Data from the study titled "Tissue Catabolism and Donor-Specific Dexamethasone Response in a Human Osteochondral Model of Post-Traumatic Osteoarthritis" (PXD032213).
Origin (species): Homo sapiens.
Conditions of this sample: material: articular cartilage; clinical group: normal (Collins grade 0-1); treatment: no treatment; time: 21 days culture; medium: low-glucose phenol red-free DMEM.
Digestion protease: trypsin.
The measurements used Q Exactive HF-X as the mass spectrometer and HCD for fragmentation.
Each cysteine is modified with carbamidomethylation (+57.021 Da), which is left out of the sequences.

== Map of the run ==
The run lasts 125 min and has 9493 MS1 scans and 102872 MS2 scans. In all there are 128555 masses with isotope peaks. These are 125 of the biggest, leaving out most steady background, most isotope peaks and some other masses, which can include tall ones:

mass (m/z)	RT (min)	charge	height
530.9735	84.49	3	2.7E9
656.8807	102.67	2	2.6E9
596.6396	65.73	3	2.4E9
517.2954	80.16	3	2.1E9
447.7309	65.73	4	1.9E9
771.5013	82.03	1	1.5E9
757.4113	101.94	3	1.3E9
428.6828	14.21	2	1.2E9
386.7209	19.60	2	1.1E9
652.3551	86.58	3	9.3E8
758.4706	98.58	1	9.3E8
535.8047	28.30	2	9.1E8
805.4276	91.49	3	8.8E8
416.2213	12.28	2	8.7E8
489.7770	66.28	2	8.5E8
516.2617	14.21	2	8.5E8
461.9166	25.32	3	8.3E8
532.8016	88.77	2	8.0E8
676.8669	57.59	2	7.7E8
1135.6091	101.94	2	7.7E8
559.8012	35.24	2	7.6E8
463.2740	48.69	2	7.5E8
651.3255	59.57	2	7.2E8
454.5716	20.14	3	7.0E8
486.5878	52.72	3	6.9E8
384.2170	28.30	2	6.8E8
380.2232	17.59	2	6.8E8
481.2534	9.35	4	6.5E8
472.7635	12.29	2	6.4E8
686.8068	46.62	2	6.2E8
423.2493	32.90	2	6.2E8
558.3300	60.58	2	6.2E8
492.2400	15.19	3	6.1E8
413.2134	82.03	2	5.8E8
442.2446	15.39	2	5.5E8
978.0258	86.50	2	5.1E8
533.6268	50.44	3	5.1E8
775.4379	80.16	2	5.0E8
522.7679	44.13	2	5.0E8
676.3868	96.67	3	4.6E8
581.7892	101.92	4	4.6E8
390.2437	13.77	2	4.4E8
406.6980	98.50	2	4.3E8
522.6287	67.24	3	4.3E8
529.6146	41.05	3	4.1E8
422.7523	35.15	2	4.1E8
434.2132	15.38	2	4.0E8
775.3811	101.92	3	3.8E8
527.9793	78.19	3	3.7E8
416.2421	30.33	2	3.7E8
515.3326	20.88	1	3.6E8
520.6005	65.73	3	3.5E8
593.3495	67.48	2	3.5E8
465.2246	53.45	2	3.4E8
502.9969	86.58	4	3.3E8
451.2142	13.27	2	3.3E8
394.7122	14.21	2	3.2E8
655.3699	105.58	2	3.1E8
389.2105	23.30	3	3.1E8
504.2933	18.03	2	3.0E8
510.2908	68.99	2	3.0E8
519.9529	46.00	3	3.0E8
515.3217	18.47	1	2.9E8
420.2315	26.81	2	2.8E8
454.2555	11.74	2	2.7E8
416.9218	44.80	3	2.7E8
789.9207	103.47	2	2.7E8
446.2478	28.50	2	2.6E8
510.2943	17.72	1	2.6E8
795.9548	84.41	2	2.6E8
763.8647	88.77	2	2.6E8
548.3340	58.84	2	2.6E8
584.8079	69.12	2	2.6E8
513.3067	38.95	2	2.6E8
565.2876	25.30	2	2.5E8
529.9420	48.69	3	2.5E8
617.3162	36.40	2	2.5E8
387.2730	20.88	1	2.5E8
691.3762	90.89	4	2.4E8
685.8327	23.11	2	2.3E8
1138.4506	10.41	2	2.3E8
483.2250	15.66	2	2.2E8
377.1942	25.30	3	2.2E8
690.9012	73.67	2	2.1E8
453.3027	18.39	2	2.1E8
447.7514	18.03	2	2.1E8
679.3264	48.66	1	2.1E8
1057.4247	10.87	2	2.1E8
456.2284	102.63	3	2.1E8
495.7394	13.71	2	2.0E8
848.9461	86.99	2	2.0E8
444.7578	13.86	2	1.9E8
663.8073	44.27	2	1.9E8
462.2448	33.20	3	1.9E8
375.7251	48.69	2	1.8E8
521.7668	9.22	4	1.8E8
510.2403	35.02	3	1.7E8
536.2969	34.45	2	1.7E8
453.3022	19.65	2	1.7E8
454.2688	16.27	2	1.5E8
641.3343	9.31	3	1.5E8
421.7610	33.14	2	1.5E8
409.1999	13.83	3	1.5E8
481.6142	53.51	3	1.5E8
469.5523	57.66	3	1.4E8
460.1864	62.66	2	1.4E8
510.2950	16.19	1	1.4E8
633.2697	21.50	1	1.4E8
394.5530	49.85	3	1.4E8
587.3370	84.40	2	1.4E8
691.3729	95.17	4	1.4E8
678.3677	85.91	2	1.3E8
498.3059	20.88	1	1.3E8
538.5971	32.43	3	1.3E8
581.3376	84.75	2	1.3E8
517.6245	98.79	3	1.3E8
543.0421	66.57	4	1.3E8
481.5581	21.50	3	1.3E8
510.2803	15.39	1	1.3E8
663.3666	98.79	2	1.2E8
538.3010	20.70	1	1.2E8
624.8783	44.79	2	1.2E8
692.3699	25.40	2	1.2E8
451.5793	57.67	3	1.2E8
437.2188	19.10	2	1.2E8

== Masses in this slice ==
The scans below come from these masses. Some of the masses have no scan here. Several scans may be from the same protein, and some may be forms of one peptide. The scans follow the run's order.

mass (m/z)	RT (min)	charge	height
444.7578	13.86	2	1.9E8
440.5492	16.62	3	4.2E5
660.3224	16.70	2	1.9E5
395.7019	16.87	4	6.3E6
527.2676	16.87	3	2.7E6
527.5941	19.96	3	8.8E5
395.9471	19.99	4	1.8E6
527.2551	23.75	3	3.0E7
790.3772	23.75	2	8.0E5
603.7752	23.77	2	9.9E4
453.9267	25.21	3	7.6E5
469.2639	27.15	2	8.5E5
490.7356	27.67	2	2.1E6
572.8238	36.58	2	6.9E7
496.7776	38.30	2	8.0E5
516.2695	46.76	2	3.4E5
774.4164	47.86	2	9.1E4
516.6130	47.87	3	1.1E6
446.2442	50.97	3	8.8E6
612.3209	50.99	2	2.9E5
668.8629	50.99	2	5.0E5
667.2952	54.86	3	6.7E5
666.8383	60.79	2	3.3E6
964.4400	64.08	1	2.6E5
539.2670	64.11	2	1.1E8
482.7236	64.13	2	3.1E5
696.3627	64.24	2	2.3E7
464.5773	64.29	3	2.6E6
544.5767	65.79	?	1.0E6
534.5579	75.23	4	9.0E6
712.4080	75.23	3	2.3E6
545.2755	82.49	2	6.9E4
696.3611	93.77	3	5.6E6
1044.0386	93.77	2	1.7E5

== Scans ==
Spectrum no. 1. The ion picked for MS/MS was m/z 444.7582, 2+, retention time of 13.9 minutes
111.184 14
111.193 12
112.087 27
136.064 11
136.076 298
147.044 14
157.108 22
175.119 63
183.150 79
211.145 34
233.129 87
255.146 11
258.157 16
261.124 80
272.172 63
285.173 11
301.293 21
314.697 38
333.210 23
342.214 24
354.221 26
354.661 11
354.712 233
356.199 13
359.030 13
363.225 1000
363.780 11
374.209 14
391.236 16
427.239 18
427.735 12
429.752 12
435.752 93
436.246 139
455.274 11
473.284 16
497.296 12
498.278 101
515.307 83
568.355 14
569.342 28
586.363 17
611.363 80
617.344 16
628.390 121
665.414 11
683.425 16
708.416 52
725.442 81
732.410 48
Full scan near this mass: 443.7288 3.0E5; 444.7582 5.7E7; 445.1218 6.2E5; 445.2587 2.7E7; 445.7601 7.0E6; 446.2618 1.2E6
Fragment matches:
| m/z | ion |
|---|---|
| 175.119 | y1 |
| 272.172 | y2 |
| 515.307 | y4 |
| 258.157 | y4^2 |
| 628.390 | y5 |
| 314.697 | y5^2 |
| 725.442 | y6 |
| 363.225 | y6^2 |
| 261.124 | b2 |
| 374.209 | b3 |
| 617.344 | b5 |
| 157.108 | y1-H2O |
| 255.146 | y2-NH3 |
| 497.296 | y4-H2O |
| 498.278 | y4-NH3 |
| 611.363 | y5-NH3 |
| 708.416 | y6-NH3 |
| 354.221 | y6-H2O^2 |
| 354.712 | y6-NH3^2 |
| 356.199 | b3-H2O |
| 233.129 | a2 |
| 435.752 | p-H2O^2 |
| 436.246 | p-NH3^2 |
| 183.150 | internal PI-CO |
| 211.145 | internal PI |
| 112.087 | immonium R-NH3 |
| 136.076 | immonium Y |
Possible identities:
1. YPISRPR | 99%
Protein: Hyaluronan and proteoglycan link protein 1 (HAPLN1, P10915)

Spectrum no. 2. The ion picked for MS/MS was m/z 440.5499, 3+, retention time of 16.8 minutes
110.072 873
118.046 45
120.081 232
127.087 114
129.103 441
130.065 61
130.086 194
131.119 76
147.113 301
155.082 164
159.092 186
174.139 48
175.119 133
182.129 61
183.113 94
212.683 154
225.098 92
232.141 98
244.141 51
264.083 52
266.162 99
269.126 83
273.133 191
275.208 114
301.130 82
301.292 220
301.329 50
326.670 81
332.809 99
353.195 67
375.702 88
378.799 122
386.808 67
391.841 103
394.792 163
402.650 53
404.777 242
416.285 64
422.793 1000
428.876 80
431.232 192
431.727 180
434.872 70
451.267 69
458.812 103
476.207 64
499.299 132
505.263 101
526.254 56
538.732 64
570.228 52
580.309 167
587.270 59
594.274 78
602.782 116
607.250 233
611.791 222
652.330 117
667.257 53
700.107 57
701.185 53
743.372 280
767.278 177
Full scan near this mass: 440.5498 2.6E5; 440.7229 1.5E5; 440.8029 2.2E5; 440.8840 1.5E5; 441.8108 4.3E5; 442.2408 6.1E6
Fragment matches:
| m/z | ion |
|---|---|
| 147.113 | y1 |
| 275.208 | y2 |
| 499.299 | y4 |
| 375.702 | y6^2 |
| 526.254 | y8^2 |
| 611.791 | y10^2 |
| 155.082 | b2 |
| 269.126 | b3 |
| 570.228 | b5 |
| 587.270 | b10^2 |
| 129.103 | y1-H2O |
| 130.086 | y1-NH3 |
| 602.782 | y10-H2O^2 |
| 667.257 | b6-NH3 |
| 402.650 | b7-NH3^2 |
| 127.087 | a2 |
| 434.872 | p-NH3^3 |
| 353.195 | internal SHK |
| 110.072 | immonium H |
| 159.092 | immonium W |
Possible identities:
1. PGNWDNHSHKK | 99%
Protein: Lactadherin (MFGE8, Q08431)

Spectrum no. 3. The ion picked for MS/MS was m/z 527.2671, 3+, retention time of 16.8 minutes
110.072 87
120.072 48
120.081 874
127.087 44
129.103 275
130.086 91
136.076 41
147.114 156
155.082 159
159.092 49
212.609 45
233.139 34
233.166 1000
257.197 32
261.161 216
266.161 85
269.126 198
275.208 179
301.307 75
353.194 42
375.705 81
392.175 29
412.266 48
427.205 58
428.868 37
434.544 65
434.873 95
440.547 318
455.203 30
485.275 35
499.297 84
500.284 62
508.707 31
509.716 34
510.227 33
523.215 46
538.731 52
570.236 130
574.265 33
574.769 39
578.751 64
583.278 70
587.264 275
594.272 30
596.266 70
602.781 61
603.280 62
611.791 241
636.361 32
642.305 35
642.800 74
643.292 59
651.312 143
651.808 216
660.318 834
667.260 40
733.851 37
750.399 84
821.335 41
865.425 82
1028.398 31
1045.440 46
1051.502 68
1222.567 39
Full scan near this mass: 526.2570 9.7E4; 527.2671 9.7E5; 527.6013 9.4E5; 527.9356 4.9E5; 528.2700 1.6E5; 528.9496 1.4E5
Against scan 2, the neutral mass is about 260.15 Da heavier. The peaks in common include scan 2's y1, y2, y4, y6^2 and y10^2.
Fragment matches:
| m/z | ion |
|---|---|
| 147.114 | y1 |
| 275.208 | y2 |
| 412.266 | y3 |
| 499.297 | y4 |
| 636.361 | y5 |
| 750.399 | y6 |
| 375.705 | y6^2 |
| 865.425 | y7 |
| 1051.502 | y8 |
| 583.278 | y9^2 |
| 1222.567 | y10 |
| 611.791 | y10^2 |
| 660.318 | y11^2 |
| 440.547 | y11^3 |
| 733.851 | y12^2 |
| 261.161 | b2 |
| 129.103 | y1-H2O |
| 130.086 | y1-NH3 |
| 257.197 | y2-H2O |
| 574.265 | y9-H2O^2 |
| 574.769 | y9-NH3^2 |
| 602.781 | y10-H2O^2 |
| 603.280 | y10-NH3^2 |
| 651.312 | y11-H2O^2 |
| 651.808 | y11-NH3^2 |
| 233.166 | a2 |
| 127.087 | internal PG-CO |
| 155.082 | internal PG |
| 266.161 | internal HK |
| 269.126 | internal PGN |
| 353.194 | internal SHK |
| 455.203 | internal PGNW |
| 570.236 | internal PGNWD |
| 110.072 | immonium H |
| 120.081 | immonium F |
| 159.092 | immonium W |
Possible identities:
1. IFPGNWDNHSHKK | 99%
Protein: Lactadherin (MFGE8, Q08431)

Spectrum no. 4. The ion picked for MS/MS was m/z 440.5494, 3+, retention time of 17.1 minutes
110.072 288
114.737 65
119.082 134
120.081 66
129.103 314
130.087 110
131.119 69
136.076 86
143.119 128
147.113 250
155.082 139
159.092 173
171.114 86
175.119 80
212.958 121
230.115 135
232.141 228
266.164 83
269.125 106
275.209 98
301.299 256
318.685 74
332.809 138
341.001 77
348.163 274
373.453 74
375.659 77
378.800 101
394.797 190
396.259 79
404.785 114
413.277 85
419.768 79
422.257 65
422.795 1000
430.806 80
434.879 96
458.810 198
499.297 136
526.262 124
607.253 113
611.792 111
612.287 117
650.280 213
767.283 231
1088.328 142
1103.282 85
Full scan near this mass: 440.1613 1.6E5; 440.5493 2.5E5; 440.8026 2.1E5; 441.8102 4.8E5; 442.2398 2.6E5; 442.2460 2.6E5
The same precursor as scan 2 and at about the same time. The peaks in common include that scan's b2, b3, y1, y2, y4, y8^2 and y10^2.
Fragment matches:
| m/z | ion |
|---|---|
| 147.113 | y1 |
| 275.209 | y2 |
| 499.297 | y4 |
| 318.685 | y5^2 |
| 526.262 | y8^2 |
| 611.792 | y10^2 |
| 155.082 | b2 |
| 269.125 | b3 |
| 129.103 | y1-H2O |
| 130.087 | y1-NH3 |
| 110.072 | immonium H |
| 159.092 | immonium W |
Possible identities:
1. PGNWDNHSHKK | 99%
Protein: Lactadherin (MFGE8, Q08431)

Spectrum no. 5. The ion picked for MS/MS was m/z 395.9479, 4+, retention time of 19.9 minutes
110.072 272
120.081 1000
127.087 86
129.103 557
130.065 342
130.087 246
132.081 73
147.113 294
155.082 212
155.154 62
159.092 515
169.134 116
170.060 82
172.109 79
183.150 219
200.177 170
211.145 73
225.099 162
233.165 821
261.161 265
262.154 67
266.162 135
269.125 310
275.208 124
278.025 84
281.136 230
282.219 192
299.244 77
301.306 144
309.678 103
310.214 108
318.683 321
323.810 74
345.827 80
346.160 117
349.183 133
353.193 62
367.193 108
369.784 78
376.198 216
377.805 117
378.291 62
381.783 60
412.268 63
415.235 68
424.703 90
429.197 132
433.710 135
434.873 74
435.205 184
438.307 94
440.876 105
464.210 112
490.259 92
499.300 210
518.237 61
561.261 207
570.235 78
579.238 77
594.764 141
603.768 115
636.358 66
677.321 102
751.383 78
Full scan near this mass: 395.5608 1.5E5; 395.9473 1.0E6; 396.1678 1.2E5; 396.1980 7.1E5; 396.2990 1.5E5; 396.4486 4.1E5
Against scan 3, this peptide measures about 0.98 Da heavier. Shared peaks include that scan's b2, y1, y2, y3, y4 and y5. Shifted by that mass, divided by the ion's charge: scan 3's y6 to 751.383, y6^2 to 376.198, y11^3 to 440.876.
Fragment matches:
| m/z | ion |
|---|---|
| 147.113 | y1 |
| 275.208 | y2 |
| 412.268 | y3 |
| 499.300 | y4 |
| 636.358 | y5 |
| 318.683 | y5^2 |
| 751.383 | y6 |
| 376.198 | y6^2 |
| 433.710 | y7^2 |
| 440.876 | y11^3 |
| 261.161 | b2 |
| 415.235 | b4 |
| 129.103 | y1-H2O |
| 130.087 | y1-NH3 |
| 309.678 | y5-H2O^2 |
| 367.193 | y6-H2O^2 |
| 424.703 | y7-H2O^2 |
| 518.237 | y8-NH3^2 |
| 603.768 | y10-NH3^2 |
| 233.165 | a2 |
| 127.087 | internal PG-CO |
| 155.082 | internal PG |
| 225.099 | internal HS |
| 266.162 | internal HK |
| 269.125 | internal PGN |
| 353.193 | internal SHK |
| 570.235 | internal PGNWD |
| 110.072 | immonium H |
| 120.081 | immonium F |
| 159.092 | immonium W |
Possible identities:
1. IFPGNWDN[Deamidated]HSHKK | 99%
Protein: Lactadherin (MFGE8, Q08431)

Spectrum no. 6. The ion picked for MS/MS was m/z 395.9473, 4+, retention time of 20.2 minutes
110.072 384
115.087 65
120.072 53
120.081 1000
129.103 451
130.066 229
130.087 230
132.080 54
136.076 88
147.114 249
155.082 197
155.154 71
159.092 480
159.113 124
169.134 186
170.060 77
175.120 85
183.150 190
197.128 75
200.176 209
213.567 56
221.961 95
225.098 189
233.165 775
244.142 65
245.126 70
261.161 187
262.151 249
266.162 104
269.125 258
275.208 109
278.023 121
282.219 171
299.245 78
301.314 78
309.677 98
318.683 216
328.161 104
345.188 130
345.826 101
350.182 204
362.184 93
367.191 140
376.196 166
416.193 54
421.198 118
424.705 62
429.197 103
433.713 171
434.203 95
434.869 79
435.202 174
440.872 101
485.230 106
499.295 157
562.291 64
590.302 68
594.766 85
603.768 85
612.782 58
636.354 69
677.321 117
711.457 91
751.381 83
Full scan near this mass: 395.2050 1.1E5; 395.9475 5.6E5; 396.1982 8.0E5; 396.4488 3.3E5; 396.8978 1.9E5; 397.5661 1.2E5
Same precursor as scan 5 and at about the same time. Recurring here: scan 5's y2, y4, y5, y5^2, y6, y6^2, y7^2 and y11^3.
Fragment matches:
| m/z | ion |
|---|---|
| 147.114 | y1 |
| 275.208 | y2 |
| 499.295 | y4 |
| 636.354 | y5 |
| 318.683 | y5^2 |
| 751.381 | y6 |
| 376.196 | y6^2 |
| 433.713 | y7^2 |
| 440.872 | y11^3 |
| 261.161 | b2 |
| 129.103 | y1-H2O |
| 130.087 | y1-NH3 |
| 309.677 | y5-H2O^2 |
| 367.191 | y6-H2O^2 |
| 424.705 | y7-H2O^2 |
| 603.768 | y10-NH3^2 |
| 233.165 | a2 |
| 155.082 | internal PG |
| 225.098 | internal HS |
| 266.162 | internal HK |
| 269.125 | internal PGN |
| 416.193 | internal FPGN |
| 110.072 | immonium H |
| 120.081 | immonium F |
| 159.092 | immonium W |
Possible identities:
1. IFPGNWDN[Deamidated]HSHKK | 98%
Protein: Lactadherin (MFGE8, Q08431)

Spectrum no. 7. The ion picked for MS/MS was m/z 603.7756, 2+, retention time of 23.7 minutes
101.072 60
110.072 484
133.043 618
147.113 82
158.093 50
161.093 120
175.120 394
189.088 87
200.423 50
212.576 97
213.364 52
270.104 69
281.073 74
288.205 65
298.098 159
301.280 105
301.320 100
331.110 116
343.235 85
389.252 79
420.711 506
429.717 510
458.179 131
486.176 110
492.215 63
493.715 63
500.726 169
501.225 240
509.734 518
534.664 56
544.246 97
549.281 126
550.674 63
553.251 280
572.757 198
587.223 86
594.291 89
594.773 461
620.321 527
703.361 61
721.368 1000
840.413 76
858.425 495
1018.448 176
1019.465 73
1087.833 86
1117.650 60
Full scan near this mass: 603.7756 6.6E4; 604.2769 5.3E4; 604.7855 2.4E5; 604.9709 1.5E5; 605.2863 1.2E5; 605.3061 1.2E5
Fragment matches:
| m/z | ion |
|---|---|
| 175.120 | y1 |
| 288.205 | y2 |
| 389.252 | y3 |
| 549.281 | y4 |
| 620.321 | y5 |
| 721.368 | y6 |
| 858.425 | y7 |
| 429.717 | y7^2 |
| 1018.448 | y8 |
| 509.734 | y8^2 |
| 553.251 | y9^2 |
| 189.088 | b2 |
| 486.176 | b4 |
| 587.223 | b5 |
| 158.093 | y1-NH3 |
| 703.361 | y6-H2O |
| 840.413 | y7-H2O |
| 420.711 | y7-H2O^2 |
| 500.726 | y8-H2O^2 |
| 501.225 | y8-NH3^2 |
| 544.246 | y9-H2O^2 |
| 331.110 | b3-H2O |
| 161.093 | a2 |
| 594.773 | p-H2O^2 |
| 270.104 | internal CH-CO |
| 298.098 | internal CH |
| 110.072 | immonium H |
| 133.043 | immonium C(cam) |
Possible identities:
1. TSCHTACTLR | 99%
Protein: Lactadherin (MFGE8, Q08431)

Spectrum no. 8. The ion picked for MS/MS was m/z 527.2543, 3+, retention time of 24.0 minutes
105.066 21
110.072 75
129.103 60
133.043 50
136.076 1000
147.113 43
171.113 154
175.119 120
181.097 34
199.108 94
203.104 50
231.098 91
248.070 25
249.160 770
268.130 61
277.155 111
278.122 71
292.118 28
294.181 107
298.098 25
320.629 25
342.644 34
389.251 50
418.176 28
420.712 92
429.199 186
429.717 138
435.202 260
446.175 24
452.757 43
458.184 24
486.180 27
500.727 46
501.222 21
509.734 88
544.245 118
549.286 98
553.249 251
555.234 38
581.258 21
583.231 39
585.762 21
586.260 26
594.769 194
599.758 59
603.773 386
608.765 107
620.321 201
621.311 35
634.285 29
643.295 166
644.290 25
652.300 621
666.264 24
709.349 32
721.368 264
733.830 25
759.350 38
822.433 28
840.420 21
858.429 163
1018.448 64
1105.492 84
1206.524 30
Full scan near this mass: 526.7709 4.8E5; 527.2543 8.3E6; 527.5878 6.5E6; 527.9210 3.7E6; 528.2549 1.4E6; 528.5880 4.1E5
Against scan 7, the neutral mass is about 373.20 Da heavier. The two peak together, so the shorter may have broken off the longer in the ion source. Shared peaks include that scan's y3, y4, y5, y6, y7, y7^2, y8^2 and y9^2.
Fragment matches:
| m/z | ion |
|---|---|
| 175.119 | y1 |
| 389.251 | y3 |
| 549.286 | y4 |
| 620.321 | y5 |
| 721.368 | y6 |
| 858.429 | y7 |
| 429.717 | y7^2 |
| 509.734 | y8^2 |
| 1105.492 | y9 |
| 553.249 | y9^2 |
| 603.773 | y10^2 |
| 652.300 | y11^2 |
| 435.202 | y11^3 |
| 733.830 | y12^2 |
| 277.155 | b2 |
| 840.420 | y7-H2O |
| 420.712 | y7-H2O^2 |
| 500.727 | y8-H2O^2 |
| 501.222 | y8-NH3^2 |
| 544.245 | y9-H2O^2 |
| 594.769 | y10-H2O^2 |
| 643.295 | y11-H2O^2 |
| 249.160 | a2 |
| 171.113 | internal PT-CO |
| 181.097 | internal PT-H2O |
| 199.108 | internal PT |
| 248.070 | internal SC |
| 298.098 | internal CH |
| 446.175 | internal PTSC |
| 486.180 | internal TSCH |
| 583.231 | internal PTSCH |
| 110.072 | immonium H |
| 133.043 | immonium C(cam) |
| 136.076 | immonium Y |
Possible identities:
1. LYPTSCHTACTLR | 99%
Protein: Lactadherin (MFGE8, Q08431)

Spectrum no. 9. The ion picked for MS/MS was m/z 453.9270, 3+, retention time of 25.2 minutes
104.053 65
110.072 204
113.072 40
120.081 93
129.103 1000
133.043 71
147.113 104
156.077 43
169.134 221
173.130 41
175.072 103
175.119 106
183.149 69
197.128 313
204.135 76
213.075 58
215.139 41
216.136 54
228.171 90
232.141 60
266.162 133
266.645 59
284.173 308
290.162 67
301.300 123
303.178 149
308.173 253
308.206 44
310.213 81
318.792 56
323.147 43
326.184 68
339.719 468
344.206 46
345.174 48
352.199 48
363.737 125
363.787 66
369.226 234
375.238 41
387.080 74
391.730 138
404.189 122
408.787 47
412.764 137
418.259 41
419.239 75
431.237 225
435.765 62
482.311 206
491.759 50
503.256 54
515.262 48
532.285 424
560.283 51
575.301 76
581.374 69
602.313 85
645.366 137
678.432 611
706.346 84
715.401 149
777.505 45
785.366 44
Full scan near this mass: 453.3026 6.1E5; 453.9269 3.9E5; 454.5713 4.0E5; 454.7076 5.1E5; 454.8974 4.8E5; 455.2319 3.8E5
Fragment matches:
| m/z | ion |
|---|---|
| 175.119 | y1 |
| 303.178 | y3 |
| 431.237 | y4 |
| 532.285 | y5 |
| 266.645 | y5^2 |
| 645.366 | y6 |
| 216.136 | b2 |
| 345.174 | b3 |
| 602.313 | b6 |
| 715.401 | b7 |
| 515.262 | y5-NH3 |
Possible identities:
1. SKEVTGIITQGAR | 99%
Protein: Lactadherin (MFGE8, Q08431)

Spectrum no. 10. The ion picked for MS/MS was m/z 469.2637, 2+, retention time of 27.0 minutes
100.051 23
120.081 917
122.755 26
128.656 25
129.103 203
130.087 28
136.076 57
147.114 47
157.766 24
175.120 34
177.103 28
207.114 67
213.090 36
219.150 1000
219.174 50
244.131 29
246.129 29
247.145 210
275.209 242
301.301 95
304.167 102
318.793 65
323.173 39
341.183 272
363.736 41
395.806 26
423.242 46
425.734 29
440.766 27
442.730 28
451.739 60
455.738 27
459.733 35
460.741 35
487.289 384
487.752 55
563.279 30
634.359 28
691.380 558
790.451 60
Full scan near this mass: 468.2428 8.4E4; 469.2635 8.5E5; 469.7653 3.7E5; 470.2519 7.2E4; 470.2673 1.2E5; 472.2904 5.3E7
Fragment matches:
| m/z | ion |
|---|---|
| 147.114 | y1 |
| 275.209 | y2 |
| 487.289 | y4 |
| 634.359 | y5 |
| 691.380 | y6 |
| 790.451 | y7 |
| 247.145 | b2 |
| 304.167 | b3 |
| 129.103 | y1-H2O |
| 130.087 | y1-NH3 |
| 219.150 | a2 |
| 213.090 | internal PD |
| 244.131 | internal DK |
| 341.183 | internal PDK |
| 120.081 | immonium F |
Possible identities:
1. FVGFPDKK | 99%
Protein: Hyaluronan and proteoglycan link protein 1 (HAPLN1, P10915)

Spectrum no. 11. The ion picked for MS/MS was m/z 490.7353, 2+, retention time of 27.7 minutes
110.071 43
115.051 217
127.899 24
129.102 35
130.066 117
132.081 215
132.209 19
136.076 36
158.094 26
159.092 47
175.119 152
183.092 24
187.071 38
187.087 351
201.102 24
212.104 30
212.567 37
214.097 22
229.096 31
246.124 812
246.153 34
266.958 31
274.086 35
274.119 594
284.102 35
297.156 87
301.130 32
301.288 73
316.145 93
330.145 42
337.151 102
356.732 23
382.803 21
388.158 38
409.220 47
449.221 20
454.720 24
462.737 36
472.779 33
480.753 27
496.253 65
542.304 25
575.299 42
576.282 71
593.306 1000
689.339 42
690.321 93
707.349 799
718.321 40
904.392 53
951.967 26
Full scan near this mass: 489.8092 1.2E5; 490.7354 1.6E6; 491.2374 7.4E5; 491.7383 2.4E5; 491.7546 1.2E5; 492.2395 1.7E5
Fragment matches:
| m/z | ion |
|---|---|
| 175.119 | y1 |
| 409.220 | y3 |
| 496.253 | y4 |
| 593.306 | y5 |
| 297.156 | y5^2 |
| 707.349 | y6 |
| 274.119 | b2 |
| 158.094 | y1-NH3 |
| 575.299 | y5-H2O |
| 576.282 | y5-NH3 |
| 689.339 | y6-H2O |
| 690.321 | y6-NH3 |
| 246.124 | a2 |
| 212.104 | internal NP |
| 301.130 | internal WN |
| 136.076 | immonium Y |
| 159.092 | immonium W |
Possible identities:
1. SWNPSYAR | 99%
Protein: Lactadherin (MFGE8, Q08431)

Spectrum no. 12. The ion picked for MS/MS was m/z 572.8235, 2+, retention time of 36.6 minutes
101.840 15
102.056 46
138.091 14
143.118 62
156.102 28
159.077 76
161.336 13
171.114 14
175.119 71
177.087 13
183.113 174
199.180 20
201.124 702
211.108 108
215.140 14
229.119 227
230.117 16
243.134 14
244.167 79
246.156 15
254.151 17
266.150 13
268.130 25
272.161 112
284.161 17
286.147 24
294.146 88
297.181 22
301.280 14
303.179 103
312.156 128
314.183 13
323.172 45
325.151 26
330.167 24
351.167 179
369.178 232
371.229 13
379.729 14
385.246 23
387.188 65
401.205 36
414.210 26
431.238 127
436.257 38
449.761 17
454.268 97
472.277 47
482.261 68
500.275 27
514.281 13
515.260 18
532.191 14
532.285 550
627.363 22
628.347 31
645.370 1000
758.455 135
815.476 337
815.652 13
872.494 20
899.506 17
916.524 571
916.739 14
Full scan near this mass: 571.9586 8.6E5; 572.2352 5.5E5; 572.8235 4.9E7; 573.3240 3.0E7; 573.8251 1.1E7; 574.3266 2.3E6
Compared with scan 9, the neutral mass is about 215.13 Da lighter. Shared peaks include scan 9's y1, y3, y4, y5 and y6. Shifted by that mass: scan 9's b6 to 387.188 (b4 here), b7 to 500.275 (b5 here).
Fragment matches:
| m/z | ion |
|---|---|
| 175.119 | y1 |
| 246.156 | y2 |
| 303.179 | y3 |
| 431.238 | y4 |
| 532.285 | y5 |
| 645.370 | y6 |
| 758.455 | y7 |
| 379.729 | y7^2 |
| 815.476 | y8 |
| 916.524 | y9 |
| 229.119 | b2 |
| 330.167 | b3 |
| 387.188 | b4 |
| 500.275 | b5 |
| 414.210 | y4-NH3 |
| 515.260 | y5-NH3 |
| 627.363 | y6-H2O |
| 628.347 | y6-NH3 |
| 314.183 | y6-H2O^2 |
| 449.761 | y9-H2O^2 |
| 211.108 | b2-H2O |
| 312.156 | b3-H2O |
| 369.178 | b4-H2O |
| 482.261 | b5-H2O |
| 102.056 | a1 |
| 201.124 | a2 |
| 472.277 | a5 |
| 143.118 | internal GI-CO |
| 159.077 | internal TG |
| 171.114 | internal GI |
| 215.140 | internal IT |
| 254.151 | internal TGI-H2O |
| 272.161 | internal TGI |
| 371.229 | internal VTGI |
| 385.246 | internal TGII |
Possible identities:
1. EVTGIITQGAR | 99%
Protein: Lactadherin (MFGE8, Q08431)

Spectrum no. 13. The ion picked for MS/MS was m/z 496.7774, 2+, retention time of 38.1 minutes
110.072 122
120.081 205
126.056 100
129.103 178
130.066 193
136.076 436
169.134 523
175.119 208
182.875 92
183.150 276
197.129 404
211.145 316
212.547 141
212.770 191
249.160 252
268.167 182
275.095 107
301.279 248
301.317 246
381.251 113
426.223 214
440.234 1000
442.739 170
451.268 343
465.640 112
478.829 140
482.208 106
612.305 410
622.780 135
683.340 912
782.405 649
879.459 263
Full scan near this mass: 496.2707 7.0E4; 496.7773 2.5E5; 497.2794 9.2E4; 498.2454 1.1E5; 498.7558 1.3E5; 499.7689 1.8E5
Fragment matches:
| m/z | ion |
|---|---|
| 175.119 | y1 |
| 426.223 | y3 |
| 612.305 | y4 |
| 683.340 | y5 |
| 782.405 | y6 |
| 879.459 | y7 |
| 440.234 | y7^2 |
| 211.145 | b2 |
| 381.251 | b4 |
| 183.150 | a2 |
| 169.134 | internal PV-CO |
| 197.129 | internal PV |
| 268.167 | internal PVA |
| 110.072 | immonium H |
Possible identities:
1. LPVAWHNR | 99%
Protein: Lactadherin (MFGE8, Q08431)

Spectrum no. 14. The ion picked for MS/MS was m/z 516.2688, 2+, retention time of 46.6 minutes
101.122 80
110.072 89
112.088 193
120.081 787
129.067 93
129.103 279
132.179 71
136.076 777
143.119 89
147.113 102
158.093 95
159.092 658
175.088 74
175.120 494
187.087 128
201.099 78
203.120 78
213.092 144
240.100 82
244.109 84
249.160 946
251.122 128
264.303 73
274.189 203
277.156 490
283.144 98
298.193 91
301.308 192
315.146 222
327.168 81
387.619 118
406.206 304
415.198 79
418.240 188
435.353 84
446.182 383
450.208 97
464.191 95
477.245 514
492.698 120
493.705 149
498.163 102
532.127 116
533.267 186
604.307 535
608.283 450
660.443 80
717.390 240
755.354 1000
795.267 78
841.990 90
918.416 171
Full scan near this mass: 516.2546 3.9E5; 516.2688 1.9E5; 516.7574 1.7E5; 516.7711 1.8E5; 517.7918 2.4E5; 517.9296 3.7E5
Fragment matches:
| m/z | ion |
|---|---|
| 175.120 | y1 |
| 274.189 | y2 |
| 418.240 | y4 |
| 533.267 | y5 |
| 604.307 | y6 |
| 717.390 | y7 |
| 129.067 | b2 |
| 315.146 | b3 |
| 158.093 | y1-NH3 |
| 112.088 | immonium R-NH3 |
| 159.092 | immonium W |
Possible identities:
1. AGWLADGSVR | 99%
Protein: Hyaluronan and proteoglycan link protein 1 (HAPLN1, P10915) (or a close relative)

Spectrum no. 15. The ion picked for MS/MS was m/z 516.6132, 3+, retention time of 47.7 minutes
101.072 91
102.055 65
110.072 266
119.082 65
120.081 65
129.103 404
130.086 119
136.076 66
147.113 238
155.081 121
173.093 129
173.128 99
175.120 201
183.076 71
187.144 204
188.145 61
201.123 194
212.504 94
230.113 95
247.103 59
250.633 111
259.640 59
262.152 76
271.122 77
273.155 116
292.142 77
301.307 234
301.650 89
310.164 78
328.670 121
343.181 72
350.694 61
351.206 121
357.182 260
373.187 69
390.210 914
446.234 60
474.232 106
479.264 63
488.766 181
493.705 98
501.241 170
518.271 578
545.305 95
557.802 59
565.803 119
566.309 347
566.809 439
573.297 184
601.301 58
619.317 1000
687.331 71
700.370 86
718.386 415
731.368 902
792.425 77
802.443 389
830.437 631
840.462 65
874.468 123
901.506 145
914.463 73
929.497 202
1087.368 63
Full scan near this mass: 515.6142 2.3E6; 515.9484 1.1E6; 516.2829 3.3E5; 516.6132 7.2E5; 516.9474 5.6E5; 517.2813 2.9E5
Fragment matches:
| m/z | ion |
|---|---|
| 175.120 | y1 |
| 262.152 | y2 |
| 390.210 | y4 |
| 518.271 | y5 |
| 259.640 | y5^2 |
| 619.317 | y6 |
| 310.164 | y6^2 |
| 718.386 | y7 |
| 874.468 | y9 |
| 474.232 | b3 |
| 573.297 | b4 |
| 731.368 | b6 |
| 830.437 | b7 |
| 929.497 | b8 |
| 373.187 | y4-NH3 |
| 501.241 | y5-NH3 |
| 250.633 | y5-H2O^2 |
| 601.301 | y6-H2O |
| 301.650 | y6-NH3^2 |
| 700.370 | y7-H2O |
| 350.694 | y7-H2O^2 |
| 479.264 | y10-H2O^2 |
| 271.122 | b2-NH3 |
| 328.670 | b5-H2O^2 |
| 357.182 | b6-H2O^2 |
| 446.234 | a3 |
| 545.305 | a4 |
| 802.443 | a7 |
| 901.506 | a8 |
| 173.128 | internal VT-CO |
| 201.123 | internal VT |
| 230.113 | internal TQ |
| 101.072 | immonium Q |
Possible identities:
1. RMWVTGVVTQGASR | 99%
Protein: Lactadherin (MFGE8, Q08431)

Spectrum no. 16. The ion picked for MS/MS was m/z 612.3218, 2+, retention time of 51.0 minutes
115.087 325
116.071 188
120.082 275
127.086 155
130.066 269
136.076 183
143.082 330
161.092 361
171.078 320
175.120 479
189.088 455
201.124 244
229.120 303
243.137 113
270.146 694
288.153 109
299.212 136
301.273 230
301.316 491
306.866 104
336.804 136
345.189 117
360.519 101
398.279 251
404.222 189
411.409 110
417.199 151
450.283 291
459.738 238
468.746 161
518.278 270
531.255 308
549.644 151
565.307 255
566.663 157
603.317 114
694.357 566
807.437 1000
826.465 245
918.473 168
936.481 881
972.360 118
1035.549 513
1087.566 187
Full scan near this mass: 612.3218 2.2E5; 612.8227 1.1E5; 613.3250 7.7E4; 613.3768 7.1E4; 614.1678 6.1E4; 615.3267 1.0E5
Fragment matches:
| m/z | ion |
|---|---|
| 175.120 | y1 |
| 450.283 | y3 |
| 565.307 | y4 |
| 694.357 | y5 |
| 807.437 | y6 |
| 404.222 | y6^2 |
| 936.481 | y7 |
| 468.746 | y7^2 |
| 1035.549 | y8 |
| 518.278 | y8^2 |
| 189.088 | b2 |
| 288.153 | b3 |
| 417.199 | b4 |
| 918.473 | y7-H2O |
| 459.738 | y7-H2O^2 |
| 171.078 | b2-H2O |
| 270.146 | b3-H2O |
| 161.092 | a2 |
| 603.317 | p-H2O^2 |
| 201.124 | internal TV |
| 229.120 | internal VE |
| 243.137 | internal EL |
| 120.082 | immonium F |
Possible identities:
1. STVELEDFKR | 99%
Protein: Asporin (ASPN, Q9BXN1)

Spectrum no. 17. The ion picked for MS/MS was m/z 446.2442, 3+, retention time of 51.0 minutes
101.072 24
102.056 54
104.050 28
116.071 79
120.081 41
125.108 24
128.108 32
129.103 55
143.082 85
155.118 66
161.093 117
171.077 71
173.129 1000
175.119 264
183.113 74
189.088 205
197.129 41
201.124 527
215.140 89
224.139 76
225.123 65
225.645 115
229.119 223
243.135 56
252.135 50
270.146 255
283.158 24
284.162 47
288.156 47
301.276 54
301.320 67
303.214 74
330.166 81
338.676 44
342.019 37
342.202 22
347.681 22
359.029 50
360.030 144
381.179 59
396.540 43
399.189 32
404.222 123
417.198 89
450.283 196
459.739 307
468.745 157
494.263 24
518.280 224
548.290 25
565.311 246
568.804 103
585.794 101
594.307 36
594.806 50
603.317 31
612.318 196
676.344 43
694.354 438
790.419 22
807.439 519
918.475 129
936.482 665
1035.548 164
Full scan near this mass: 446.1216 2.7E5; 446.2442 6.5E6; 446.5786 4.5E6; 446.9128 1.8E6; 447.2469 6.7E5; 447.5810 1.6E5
Against scan 16, this peptide measures about 113.08 Da heavier. The two peak together, so the shorter may have broken off the longer in the ion source. The peaks in common include scan 16's y4, y5, y6, y6^2, y7, y7^2, y8 and y8^2.
Fragment matches:
| m/z | ion |
|---|---|
| 175.119 | y1 |
| 303.214 | y2 |
| 450.283 | y3 |
| 225.645 | y3^2 |
| 565.311 | y4 |
| 283.158 | y4^2 |
| 694.354 | y5 |
| 347.681 | y5^2 |
| 807.439 | y6 |
| 404.222 | y6^2 |
| 936.482 | y7 |
| 468.745 | y7^2 |
| 1035.548 | y8 |
| 518.280 | y8^2 |
| 568.804 | y9^2 |
| 612.318 | y10^2 |
| 201.124 | b2 |
| 548.290 | y4-NH3 |
| 676.344 | y5-H2O |
| 338.676 | y5-H2O^2 |
| 790.419 | y6-NH3 |
| 918.475 | y7-H2O |
| 459.739 | y7-H2O^2 |
| 603.317 | y10-H2O^2 |
| 183.113 | b2-H2O |
| 284.162 | b3-H2O |
| 173.129 | a2 |
| 161.093 | internal ST-CO |
| 171.077 | internal ST-H2O |
| 189.088 | internal ST |
| 215.140 | internal EL-CO |
| 225.123 | internal EL-H2O |
| 229.119 | internal VE |
| 243.135 | internal EL |
| 270.146 | internal STV-H2O |
| 288.156 | internal STV |
| 330.166 | internal TVE |
| 342.202 | internal VEL |
| 417.198 | internal STVE |
| 102.056 | immonium E |
| 120.081 | immonium F |
Possible identities:
1. ISTVELEDFKR | 99%
Protein: Asporin (ASPN, Q9BXN1)

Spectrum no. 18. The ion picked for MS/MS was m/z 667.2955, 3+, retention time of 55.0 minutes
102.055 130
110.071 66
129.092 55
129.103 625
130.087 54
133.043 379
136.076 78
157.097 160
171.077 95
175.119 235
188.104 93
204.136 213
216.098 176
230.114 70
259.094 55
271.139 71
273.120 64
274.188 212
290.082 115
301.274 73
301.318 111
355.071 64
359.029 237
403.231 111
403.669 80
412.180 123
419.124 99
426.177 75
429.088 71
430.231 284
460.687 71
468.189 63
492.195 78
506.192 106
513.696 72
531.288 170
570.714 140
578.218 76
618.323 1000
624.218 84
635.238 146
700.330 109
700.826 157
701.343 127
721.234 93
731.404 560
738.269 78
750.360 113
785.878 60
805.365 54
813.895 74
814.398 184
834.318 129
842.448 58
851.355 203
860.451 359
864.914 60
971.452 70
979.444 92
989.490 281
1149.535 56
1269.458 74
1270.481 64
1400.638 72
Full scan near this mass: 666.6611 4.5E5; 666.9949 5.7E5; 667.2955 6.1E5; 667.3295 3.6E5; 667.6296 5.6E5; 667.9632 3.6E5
Fragment matches:
| m/z | ion |
|---|---|
| 175.119 | y1 |
| 274.188 | y2 |
| 403.231 | y3 |
| 531.288 | y4 |
| 618.323 | y5 |
| 731.404 | y6 |
| 860.451 | y7 |
| 989.490 | y8 |
| 1149.535 | y9 |
| 624.218 | b5 |
| 738.269 | b7 |
| 851.355 | b8 |
| 426.177 | b8^2 |
| 506.192 | b9^2 |
| 570.714 | b10^2 |
| 1269.458 | b11 |
| 635.238 | b11^2 |
| 842.448 | y7-H2O |
| 721.234 | b7-NH3 |
| 834.318 | b8-NH3 |
| 188.104 | internal SQ-CO |
| 216.098 | internal SQ |
| 259.094 | internal EE |
| 290.082 | internal CE |
| 419.124 | internal CEE |
| 102.055 | immonium E |
| 110.071 | immonium H |
| 133.043 | immonium C(cam) |
Possible identities:
1. NPCHN[Deamidated]GGLCEEISQEVR | 95%
2. N[Deamidated]PCHNGGLCEEISQEVR | 5%
Same sequence; the site is what is uncertain.
Protein: Lactadherin (MFGE8, Q08431)

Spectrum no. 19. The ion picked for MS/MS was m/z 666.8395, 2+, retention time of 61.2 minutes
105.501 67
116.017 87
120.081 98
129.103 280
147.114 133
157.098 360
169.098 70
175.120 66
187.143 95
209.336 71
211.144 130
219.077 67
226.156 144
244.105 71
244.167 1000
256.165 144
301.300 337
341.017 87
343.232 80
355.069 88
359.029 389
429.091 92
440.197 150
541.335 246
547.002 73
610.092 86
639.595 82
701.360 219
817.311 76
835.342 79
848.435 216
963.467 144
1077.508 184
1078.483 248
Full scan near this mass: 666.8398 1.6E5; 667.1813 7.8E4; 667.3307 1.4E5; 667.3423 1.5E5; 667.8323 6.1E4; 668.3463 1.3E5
Fragment matches:
| m/z | ion |
|---|---|
| 147.114 | y1 |
| 244.167 | y2 |
| 343.232 | y3 |
| 541.335 | y5 |
| 701.360 | y6 |
| 848.435 | y7 |
| 963.467 | y8 |
| 1077.508 | y9 |
| 157.098 | b2 |
| 256.165 | b3 |
| 226.156 | y2-H2O |
| 129.103 | a2 |
| 120.081 | immonium F |
Possible identities:
1. VGVNDFCPTVPK | 99%
Protein: Asporin (ASPN, Q9BXN1)

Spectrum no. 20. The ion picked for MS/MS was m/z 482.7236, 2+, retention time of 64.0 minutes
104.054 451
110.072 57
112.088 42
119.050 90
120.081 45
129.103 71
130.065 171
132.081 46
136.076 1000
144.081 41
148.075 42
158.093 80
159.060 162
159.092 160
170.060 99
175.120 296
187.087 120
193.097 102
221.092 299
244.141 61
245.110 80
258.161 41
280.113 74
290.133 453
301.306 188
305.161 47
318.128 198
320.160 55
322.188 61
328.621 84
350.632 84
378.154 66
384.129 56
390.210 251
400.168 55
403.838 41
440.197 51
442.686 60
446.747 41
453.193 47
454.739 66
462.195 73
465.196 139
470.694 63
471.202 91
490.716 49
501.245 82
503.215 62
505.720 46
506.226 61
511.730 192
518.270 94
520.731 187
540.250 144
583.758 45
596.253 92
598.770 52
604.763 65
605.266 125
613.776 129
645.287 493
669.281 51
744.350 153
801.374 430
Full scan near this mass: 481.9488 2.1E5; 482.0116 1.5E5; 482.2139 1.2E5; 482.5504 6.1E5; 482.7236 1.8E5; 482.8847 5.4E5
Fragment matches:
| m/z | ion |
|---|---|
| 175.120 | y1 |
| 322.188 | y2 |
| 645.287 | y4 |
| 744.350 | y5 |
| 801.374 | y6 |
| 221.092 | b2 |
| 320.160 | b3 |
| 158.093 | y1-NH3 |
| 305.161 | y2-NH3 |
| 465.196 | y3-NH3 |
| 193.097 | a2 |
| 112.088 | immonium R-NH3 |
| 120.081 | immonium F |
| 136.076 | immonium Y |
Possible identities:
1. YGVYCFR | 95%
Protein: Hyaluronan and proteoglycan link protein 1 (HAPLN1, P10915)

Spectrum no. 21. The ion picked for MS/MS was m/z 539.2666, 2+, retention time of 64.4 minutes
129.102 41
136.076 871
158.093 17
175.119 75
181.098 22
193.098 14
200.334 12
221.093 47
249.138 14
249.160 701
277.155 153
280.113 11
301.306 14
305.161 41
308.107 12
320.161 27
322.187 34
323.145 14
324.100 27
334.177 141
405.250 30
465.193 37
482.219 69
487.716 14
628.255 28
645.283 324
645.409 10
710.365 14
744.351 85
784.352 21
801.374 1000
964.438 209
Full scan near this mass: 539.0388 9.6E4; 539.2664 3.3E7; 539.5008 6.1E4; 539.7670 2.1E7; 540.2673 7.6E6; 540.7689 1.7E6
Against scan 20, the neutral mass is about 113.09 Da heavier. The two peak together, so the shorter may have broken off the longer in the ion source. Shared peaks include scan 20's y1, y2, y4, y5 and y6. Moved by the same mass: scan 20's b2 to 334.177 (b3 here).
Fragment matches:
| m/z | ion |
|---|---|
| 175.119 | y1 |
| 322.187 | y2 |
| 482.219 | y3 |
| 645.283 | y4 |
| 323.145 | y4^2 |
| 744.351 | y5 |
| 801.374 | y6 |
| 964.438 | y7 |
| 277.155 | b2 |
| 334.177 | b3 |
| 158.093 | y1-NH3 |
| 305.161 | y2-NH3 |
| 465.193 | y3-NH3 |
| 628.255 | y4-NH3 |
| 784.352 | y6-NH3 |
| 249.160 | a2 |
| 193.098 | internal YG-CO |
| 221.093 | internal YG |
| 280.113 | internal CF-CO |
| 308.107 | internal CF |
| 320.161 | internal YGV |
| 324.100 | internal YC |
| 136.076 | immonium Y |
Possible identities:
1. LYGVYCFR | 99%
Protein: Hyaluronan and proteoglycan link protein 1 (HAPLN1, P10915)

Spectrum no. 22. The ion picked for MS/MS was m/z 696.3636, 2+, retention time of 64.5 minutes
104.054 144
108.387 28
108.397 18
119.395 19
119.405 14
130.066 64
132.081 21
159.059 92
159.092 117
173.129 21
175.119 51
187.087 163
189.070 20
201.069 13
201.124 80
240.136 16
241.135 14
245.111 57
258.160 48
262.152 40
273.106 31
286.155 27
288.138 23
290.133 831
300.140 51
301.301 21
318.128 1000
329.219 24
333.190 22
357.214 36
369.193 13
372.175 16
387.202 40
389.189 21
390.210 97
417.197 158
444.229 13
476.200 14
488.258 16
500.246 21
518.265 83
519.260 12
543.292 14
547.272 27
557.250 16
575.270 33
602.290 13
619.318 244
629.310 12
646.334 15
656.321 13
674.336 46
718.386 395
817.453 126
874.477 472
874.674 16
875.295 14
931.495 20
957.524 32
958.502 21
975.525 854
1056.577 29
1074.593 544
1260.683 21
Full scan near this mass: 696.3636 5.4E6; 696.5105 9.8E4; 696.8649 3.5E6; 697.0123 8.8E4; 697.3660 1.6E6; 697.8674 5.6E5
Compared with scan 15, this peptide measures about 156.11 Da lighter. Shared peaks include that scan's y1, y2, y4, y5, y6, y7 and y9. Moved by the same mass: that scan's b3 to 318.128 (b2 here), b4 to 417.197 (b3 here), b6 to 575.270 (b5 here), b7 to 674.336 (b6 here).
Fragment matches:
| m/z | ion |
|---|---|
| 175.119 | y1 |
| 262.152 | y2 |
| 333.190 | y3 |
| 390.210 | y4 |
| 518.265 | y5 |
| 619.318 | y6 |
| 718.386 | y7 |
| 817.453 | y8 |
| 874.477 | y9 |
| 975.525 | y10 |
| 1074.593 | y11 |
| 1260.683 | y12 |
| 318.128 | b2 |
| 417.197 | b3 |
| 575.270 | b5 |
| 674.336 | b6 |
| 602.290 | y6-NH3 |
| 958.502 | y10-NH3 |
| 1056.577 | y11-H2O |
| 557.250 | b5-H2O |
| 656.321 | b6-H2O |
| 290.133 | a2 |
| 547.272 | a5 |
| 173.129 | internal VT-CO |
| 201.124 | internal VT |
| 258.160 | internal WV-CO |
| 286.155 | internal WV |
| 357.214 | internal VTGV |
| 369.193 | internal WVT-H2O |
| 387.202 | internal WVT |
| 444.229 | internal WVTG |
| 104.054 | immonium M |
| 159.092 | immonium W |
Possible identities:
1. MWVTGVVTQGASR | 99%
Protein: Lactadherin (MFGE8, Q08431)

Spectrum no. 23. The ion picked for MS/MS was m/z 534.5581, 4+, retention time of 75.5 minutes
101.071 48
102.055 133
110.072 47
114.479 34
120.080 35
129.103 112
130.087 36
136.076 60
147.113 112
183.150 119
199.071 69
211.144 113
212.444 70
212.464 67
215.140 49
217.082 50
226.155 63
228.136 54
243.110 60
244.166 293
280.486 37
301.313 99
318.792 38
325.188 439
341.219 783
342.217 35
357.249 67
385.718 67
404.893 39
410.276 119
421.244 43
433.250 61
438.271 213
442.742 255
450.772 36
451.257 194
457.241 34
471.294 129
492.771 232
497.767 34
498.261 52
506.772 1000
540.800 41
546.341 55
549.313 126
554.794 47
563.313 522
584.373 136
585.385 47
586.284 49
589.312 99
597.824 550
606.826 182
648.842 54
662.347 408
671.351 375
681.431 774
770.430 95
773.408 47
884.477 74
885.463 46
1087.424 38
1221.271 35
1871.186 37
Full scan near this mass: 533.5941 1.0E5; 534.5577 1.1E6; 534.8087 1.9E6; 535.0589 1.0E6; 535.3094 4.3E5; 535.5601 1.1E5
Fragment matches:
| m/z | ion |
|---|---|
| 147.113 | y1 |
| 244.166 | y2 |
| 357.249 | y3 |
| 471.294 | y4 |
| 584.373 | y5 |
| 681.431 | y6 |
| 341.219 | y6^2 |
| 546.341 | b4 |
| 770.430 | b6 |
| 385.718 | b6^2 |
| 884.477 | b7 |
| 442.742 | b7^2 |
| 506.772 | b8^2 |
| 563.313 | b9^2 |
| 606.826 | b10^2 |
| 404.893 | b10^3 |
| 671.351 | b11^2 |
| 129.103 | y1-H2O |
| 130.087 | y1-NH3 |
| 226.155 | y2-H2O |
| 497.767 | b8-H2O^2 |
| 498.261 | b8-NH3^2 |
| 554.794 | b9-NH3^2 |
| 597.824 | b10-H2O^2 |
| 662.347 | b11-H2O^2 |
| 183.150 | internal IP-CO |
| 199.071 | internal SE-H2O |
| 211.144 | internal IP |
| 217.082 | internal SE |
| 228.136 | internal LN |
| 243.110 | internal NQ |
| 325.188 | internal PLN |
| 438.271 | internal IPLN |
| 101.071 | immonium Q |
| 102.055 | immonium E |
| 110.072 | immonium H |
| 136.076 | immonium Y |
Possible identities:
1. RLYLSHNQLSEIPLNLPK | 99%
Protein: Asporin (ASPN, Q9BXN1)

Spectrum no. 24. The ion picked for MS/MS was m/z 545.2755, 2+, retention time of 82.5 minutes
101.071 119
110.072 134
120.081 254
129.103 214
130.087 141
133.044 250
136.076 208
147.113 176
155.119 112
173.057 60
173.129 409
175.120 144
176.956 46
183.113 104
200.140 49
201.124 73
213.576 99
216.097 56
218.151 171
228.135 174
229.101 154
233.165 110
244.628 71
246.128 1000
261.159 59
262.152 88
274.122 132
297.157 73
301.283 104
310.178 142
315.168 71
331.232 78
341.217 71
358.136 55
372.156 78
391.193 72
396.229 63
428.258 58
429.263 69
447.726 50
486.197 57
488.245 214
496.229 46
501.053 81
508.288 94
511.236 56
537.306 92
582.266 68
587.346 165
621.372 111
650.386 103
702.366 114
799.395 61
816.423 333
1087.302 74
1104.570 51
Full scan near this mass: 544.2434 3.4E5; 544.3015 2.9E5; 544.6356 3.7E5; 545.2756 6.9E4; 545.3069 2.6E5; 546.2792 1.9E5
Fragment matches:
| m/z | ion |
|---|---|
| 147.113 | y1 |
| 218.151 | y2 |
| 331.232 | y3 |
| 587.346 | y6 |
| 702.366 | y7 |
| 816.423 | y8 |
| 274.122 | b2 |
| 129.103 | y1-H2O |
| 130.087 | y1-NH3 |
| 200.140 | y2-H2O |
| 201.124 | y2-NH3 |
| 799.395 | y8-NH3 |
| 133.044 | a1 |
| 246.128 | a2 |
| 358.136 | internal NDGA |
| 101.071 | immonium Q |
Possible identities:
1. CLNDGAQIAK | 99%
Protein: Hyaluronan and proteoglycan link protein 1 (HAPLN1, P10915)

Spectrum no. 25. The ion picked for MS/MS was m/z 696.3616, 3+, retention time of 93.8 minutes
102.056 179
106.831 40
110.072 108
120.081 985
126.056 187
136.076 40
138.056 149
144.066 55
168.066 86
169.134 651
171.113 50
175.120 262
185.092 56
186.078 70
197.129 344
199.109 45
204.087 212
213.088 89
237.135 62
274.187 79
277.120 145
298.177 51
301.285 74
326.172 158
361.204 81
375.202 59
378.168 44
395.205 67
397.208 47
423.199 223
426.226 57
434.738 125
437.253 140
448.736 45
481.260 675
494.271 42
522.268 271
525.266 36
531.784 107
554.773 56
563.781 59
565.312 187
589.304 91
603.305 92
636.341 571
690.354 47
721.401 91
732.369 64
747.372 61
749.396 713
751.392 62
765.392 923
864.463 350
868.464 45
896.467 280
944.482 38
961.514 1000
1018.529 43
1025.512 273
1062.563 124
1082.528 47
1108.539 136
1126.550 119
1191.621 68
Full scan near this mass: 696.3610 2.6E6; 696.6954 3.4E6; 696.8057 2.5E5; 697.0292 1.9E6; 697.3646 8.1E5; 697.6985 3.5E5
Fragment matches:
| m/z | ion |
|---|---|
| 175.120 | y1 |
| 274.187 | y2 |
| 437.253 | y3 |
| 565.312 | y4 |
| 765.392 | y6 |
| 864.463 | y7 |
| 961.514 | y8 |
| 481.260 | y8^2 |
| 1062.563 | y9 |
| 531.784 | y9^2 |
| 423.199 | b4 |
| 522.268 | b5 |
| 749.396 | b7 |
| 375.202 | b7^2 |
| 896.467 | b8 |
| 448.736 | b8^2 |
| 1025.512 | b9 |
| 1126.550 | b10 |
| 563.781 | b10^2 |
| 944.482 | y8-NH3 |
| 732.369 | b7-NH3 |
| 1108.539 | b10-H2O |
| 554.773 | b10-H2O^2 |
| 603.305 | b11-H2O^2 |
| 395.205 | a4 |
| 494.271 | a5 |
| 721.401 | a7 |
| 868.464 | a8 |
| 690.354 | p-H2O^3 |
| 169.134 | internal PV-CO |
| 171.113 | internal AV |
| 197.129 | internal PV |
| 199.109 | internal TP |
| 237.135 | internal VH |
| 277.120 | internal FE |
| 298.177 | internal TPV |
| 326.172 | internal PVE |
| 378.168 | internal FET |
| 397.208 | internal PVEA |
| 525.266 | internal PVEAQ |
| 102.056 | immonium E |
| 110.072 | immonium H |
| 120.081 | immonium F |
| 136.076 | immonium Y |
Possible identities:
1. N[Deamidated]AVHVNLFETPVEAQYVR | 95%
Protein: Lactadherin (MFGE8, Q08431)

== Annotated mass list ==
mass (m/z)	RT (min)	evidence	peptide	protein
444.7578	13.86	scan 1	YPISRPR	HAPLN1
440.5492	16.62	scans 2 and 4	PGNWDNHSHKK	MFGE8
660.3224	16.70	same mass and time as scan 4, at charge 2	PGNWDNHSHKK	MFGE8
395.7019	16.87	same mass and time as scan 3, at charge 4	IFPGNWDNHSHKK	MFGE8
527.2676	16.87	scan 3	IFPGNWDNHSHKK	MFGE8
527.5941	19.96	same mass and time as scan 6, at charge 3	IFPGNWDN[Deamidated]HSHKK	MFGE8
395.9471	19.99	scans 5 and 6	IFPGNWDN[Deamidated]HSHKK	MFGE8
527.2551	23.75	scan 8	LYPTSCHTACTLR	MFGE8
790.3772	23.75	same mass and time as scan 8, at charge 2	LYPTSCHTACTLR	MFGE8
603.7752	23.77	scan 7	TSCHTACTLR	MFGE8
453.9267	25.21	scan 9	SKEVTGIITQGAR	MFGE8
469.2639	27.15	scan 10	FVGFPDKK	HAPLN1
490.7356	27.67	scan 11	SWNPSYAR	MFGE8
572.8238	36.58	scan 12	EVTGIITQGAR	MFGE8
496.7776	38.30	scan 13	LPVAWHNR	MFGE8
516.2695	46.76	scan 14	AGWLADGSVR	HAPLN1 (or a close relative)
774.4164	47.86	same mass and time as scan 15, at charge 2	RMWVTGVVTQGASR	MFGE8
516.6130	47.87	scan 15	RMWVTGVVTQGASR	MFGE8
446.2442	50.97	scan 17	ISTVELEDFKR	ASPN
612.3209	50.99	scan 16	STVELEDFKR	ASPN
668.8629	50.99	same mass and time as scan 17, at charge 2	ISTVELEDFKR	ASPN
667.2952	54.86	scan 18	NPCHN[Deamidated]GGLCEEISQEVR (site uncertain)	MFGE8
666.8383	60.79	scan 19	VGVNDFCPTVPK	ASPN
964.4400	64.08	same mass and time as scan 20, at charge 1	YGVYCFR	HAPLN1
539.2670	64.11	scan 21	LYGVYCFR	HAPLN1
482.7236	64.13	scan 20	YGVYCFR	HAPLN1
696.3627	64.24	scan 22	MWVTGVVTQGASR	MFGE8
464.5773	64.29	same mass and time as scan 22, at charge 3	MWVTGVVTQGASR	MFGE8
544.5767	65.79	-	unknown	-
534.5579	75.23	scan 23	RLYLSHNQLSEIPLNLPK	ASPN
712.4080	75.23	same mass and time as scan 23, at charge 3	RLYLSHNQLSEIPLNLPK	ASPN
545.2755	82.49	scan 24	CLNDGAQIAK	HAPLN1
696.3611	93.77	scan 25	N[Deamidated]AVHVNLFETPVEAQYVR	MFGE8
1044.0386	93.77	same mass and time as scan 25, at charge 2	N[Deamidated]AVHVNLFETPVEAQYVR	MFGE8

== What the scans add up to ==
- Scans 1, 10, 14, 20, 21 and 24: 6 peptides of Hyaluronan and proteoglycan link protein 1 (HAPLN1, P10915). These scans cover residues 279-288, 306-322, 334-341 and 344-351 of its 354 residues. 1 of the peptides could also come from a close relative.
- Scans 2, 3, 4, 5, 6, 7, 8, 9, 11, 12, 13, 15, 18, 22 and 25: 12 peptides of Lactadherin (MFGE8, Q08431). These scans cover residues 30-46, 135-148, 189-219, 261-268, 296-308, 343-355 and 370-377 of its 387 residues.
- Scans 16, 17, 19 and 23: 4 peptides of Asporin (ASPN, Q9BXN1). These scans cover residues 154-171, 253-263 and 327-338 of its 380 residues.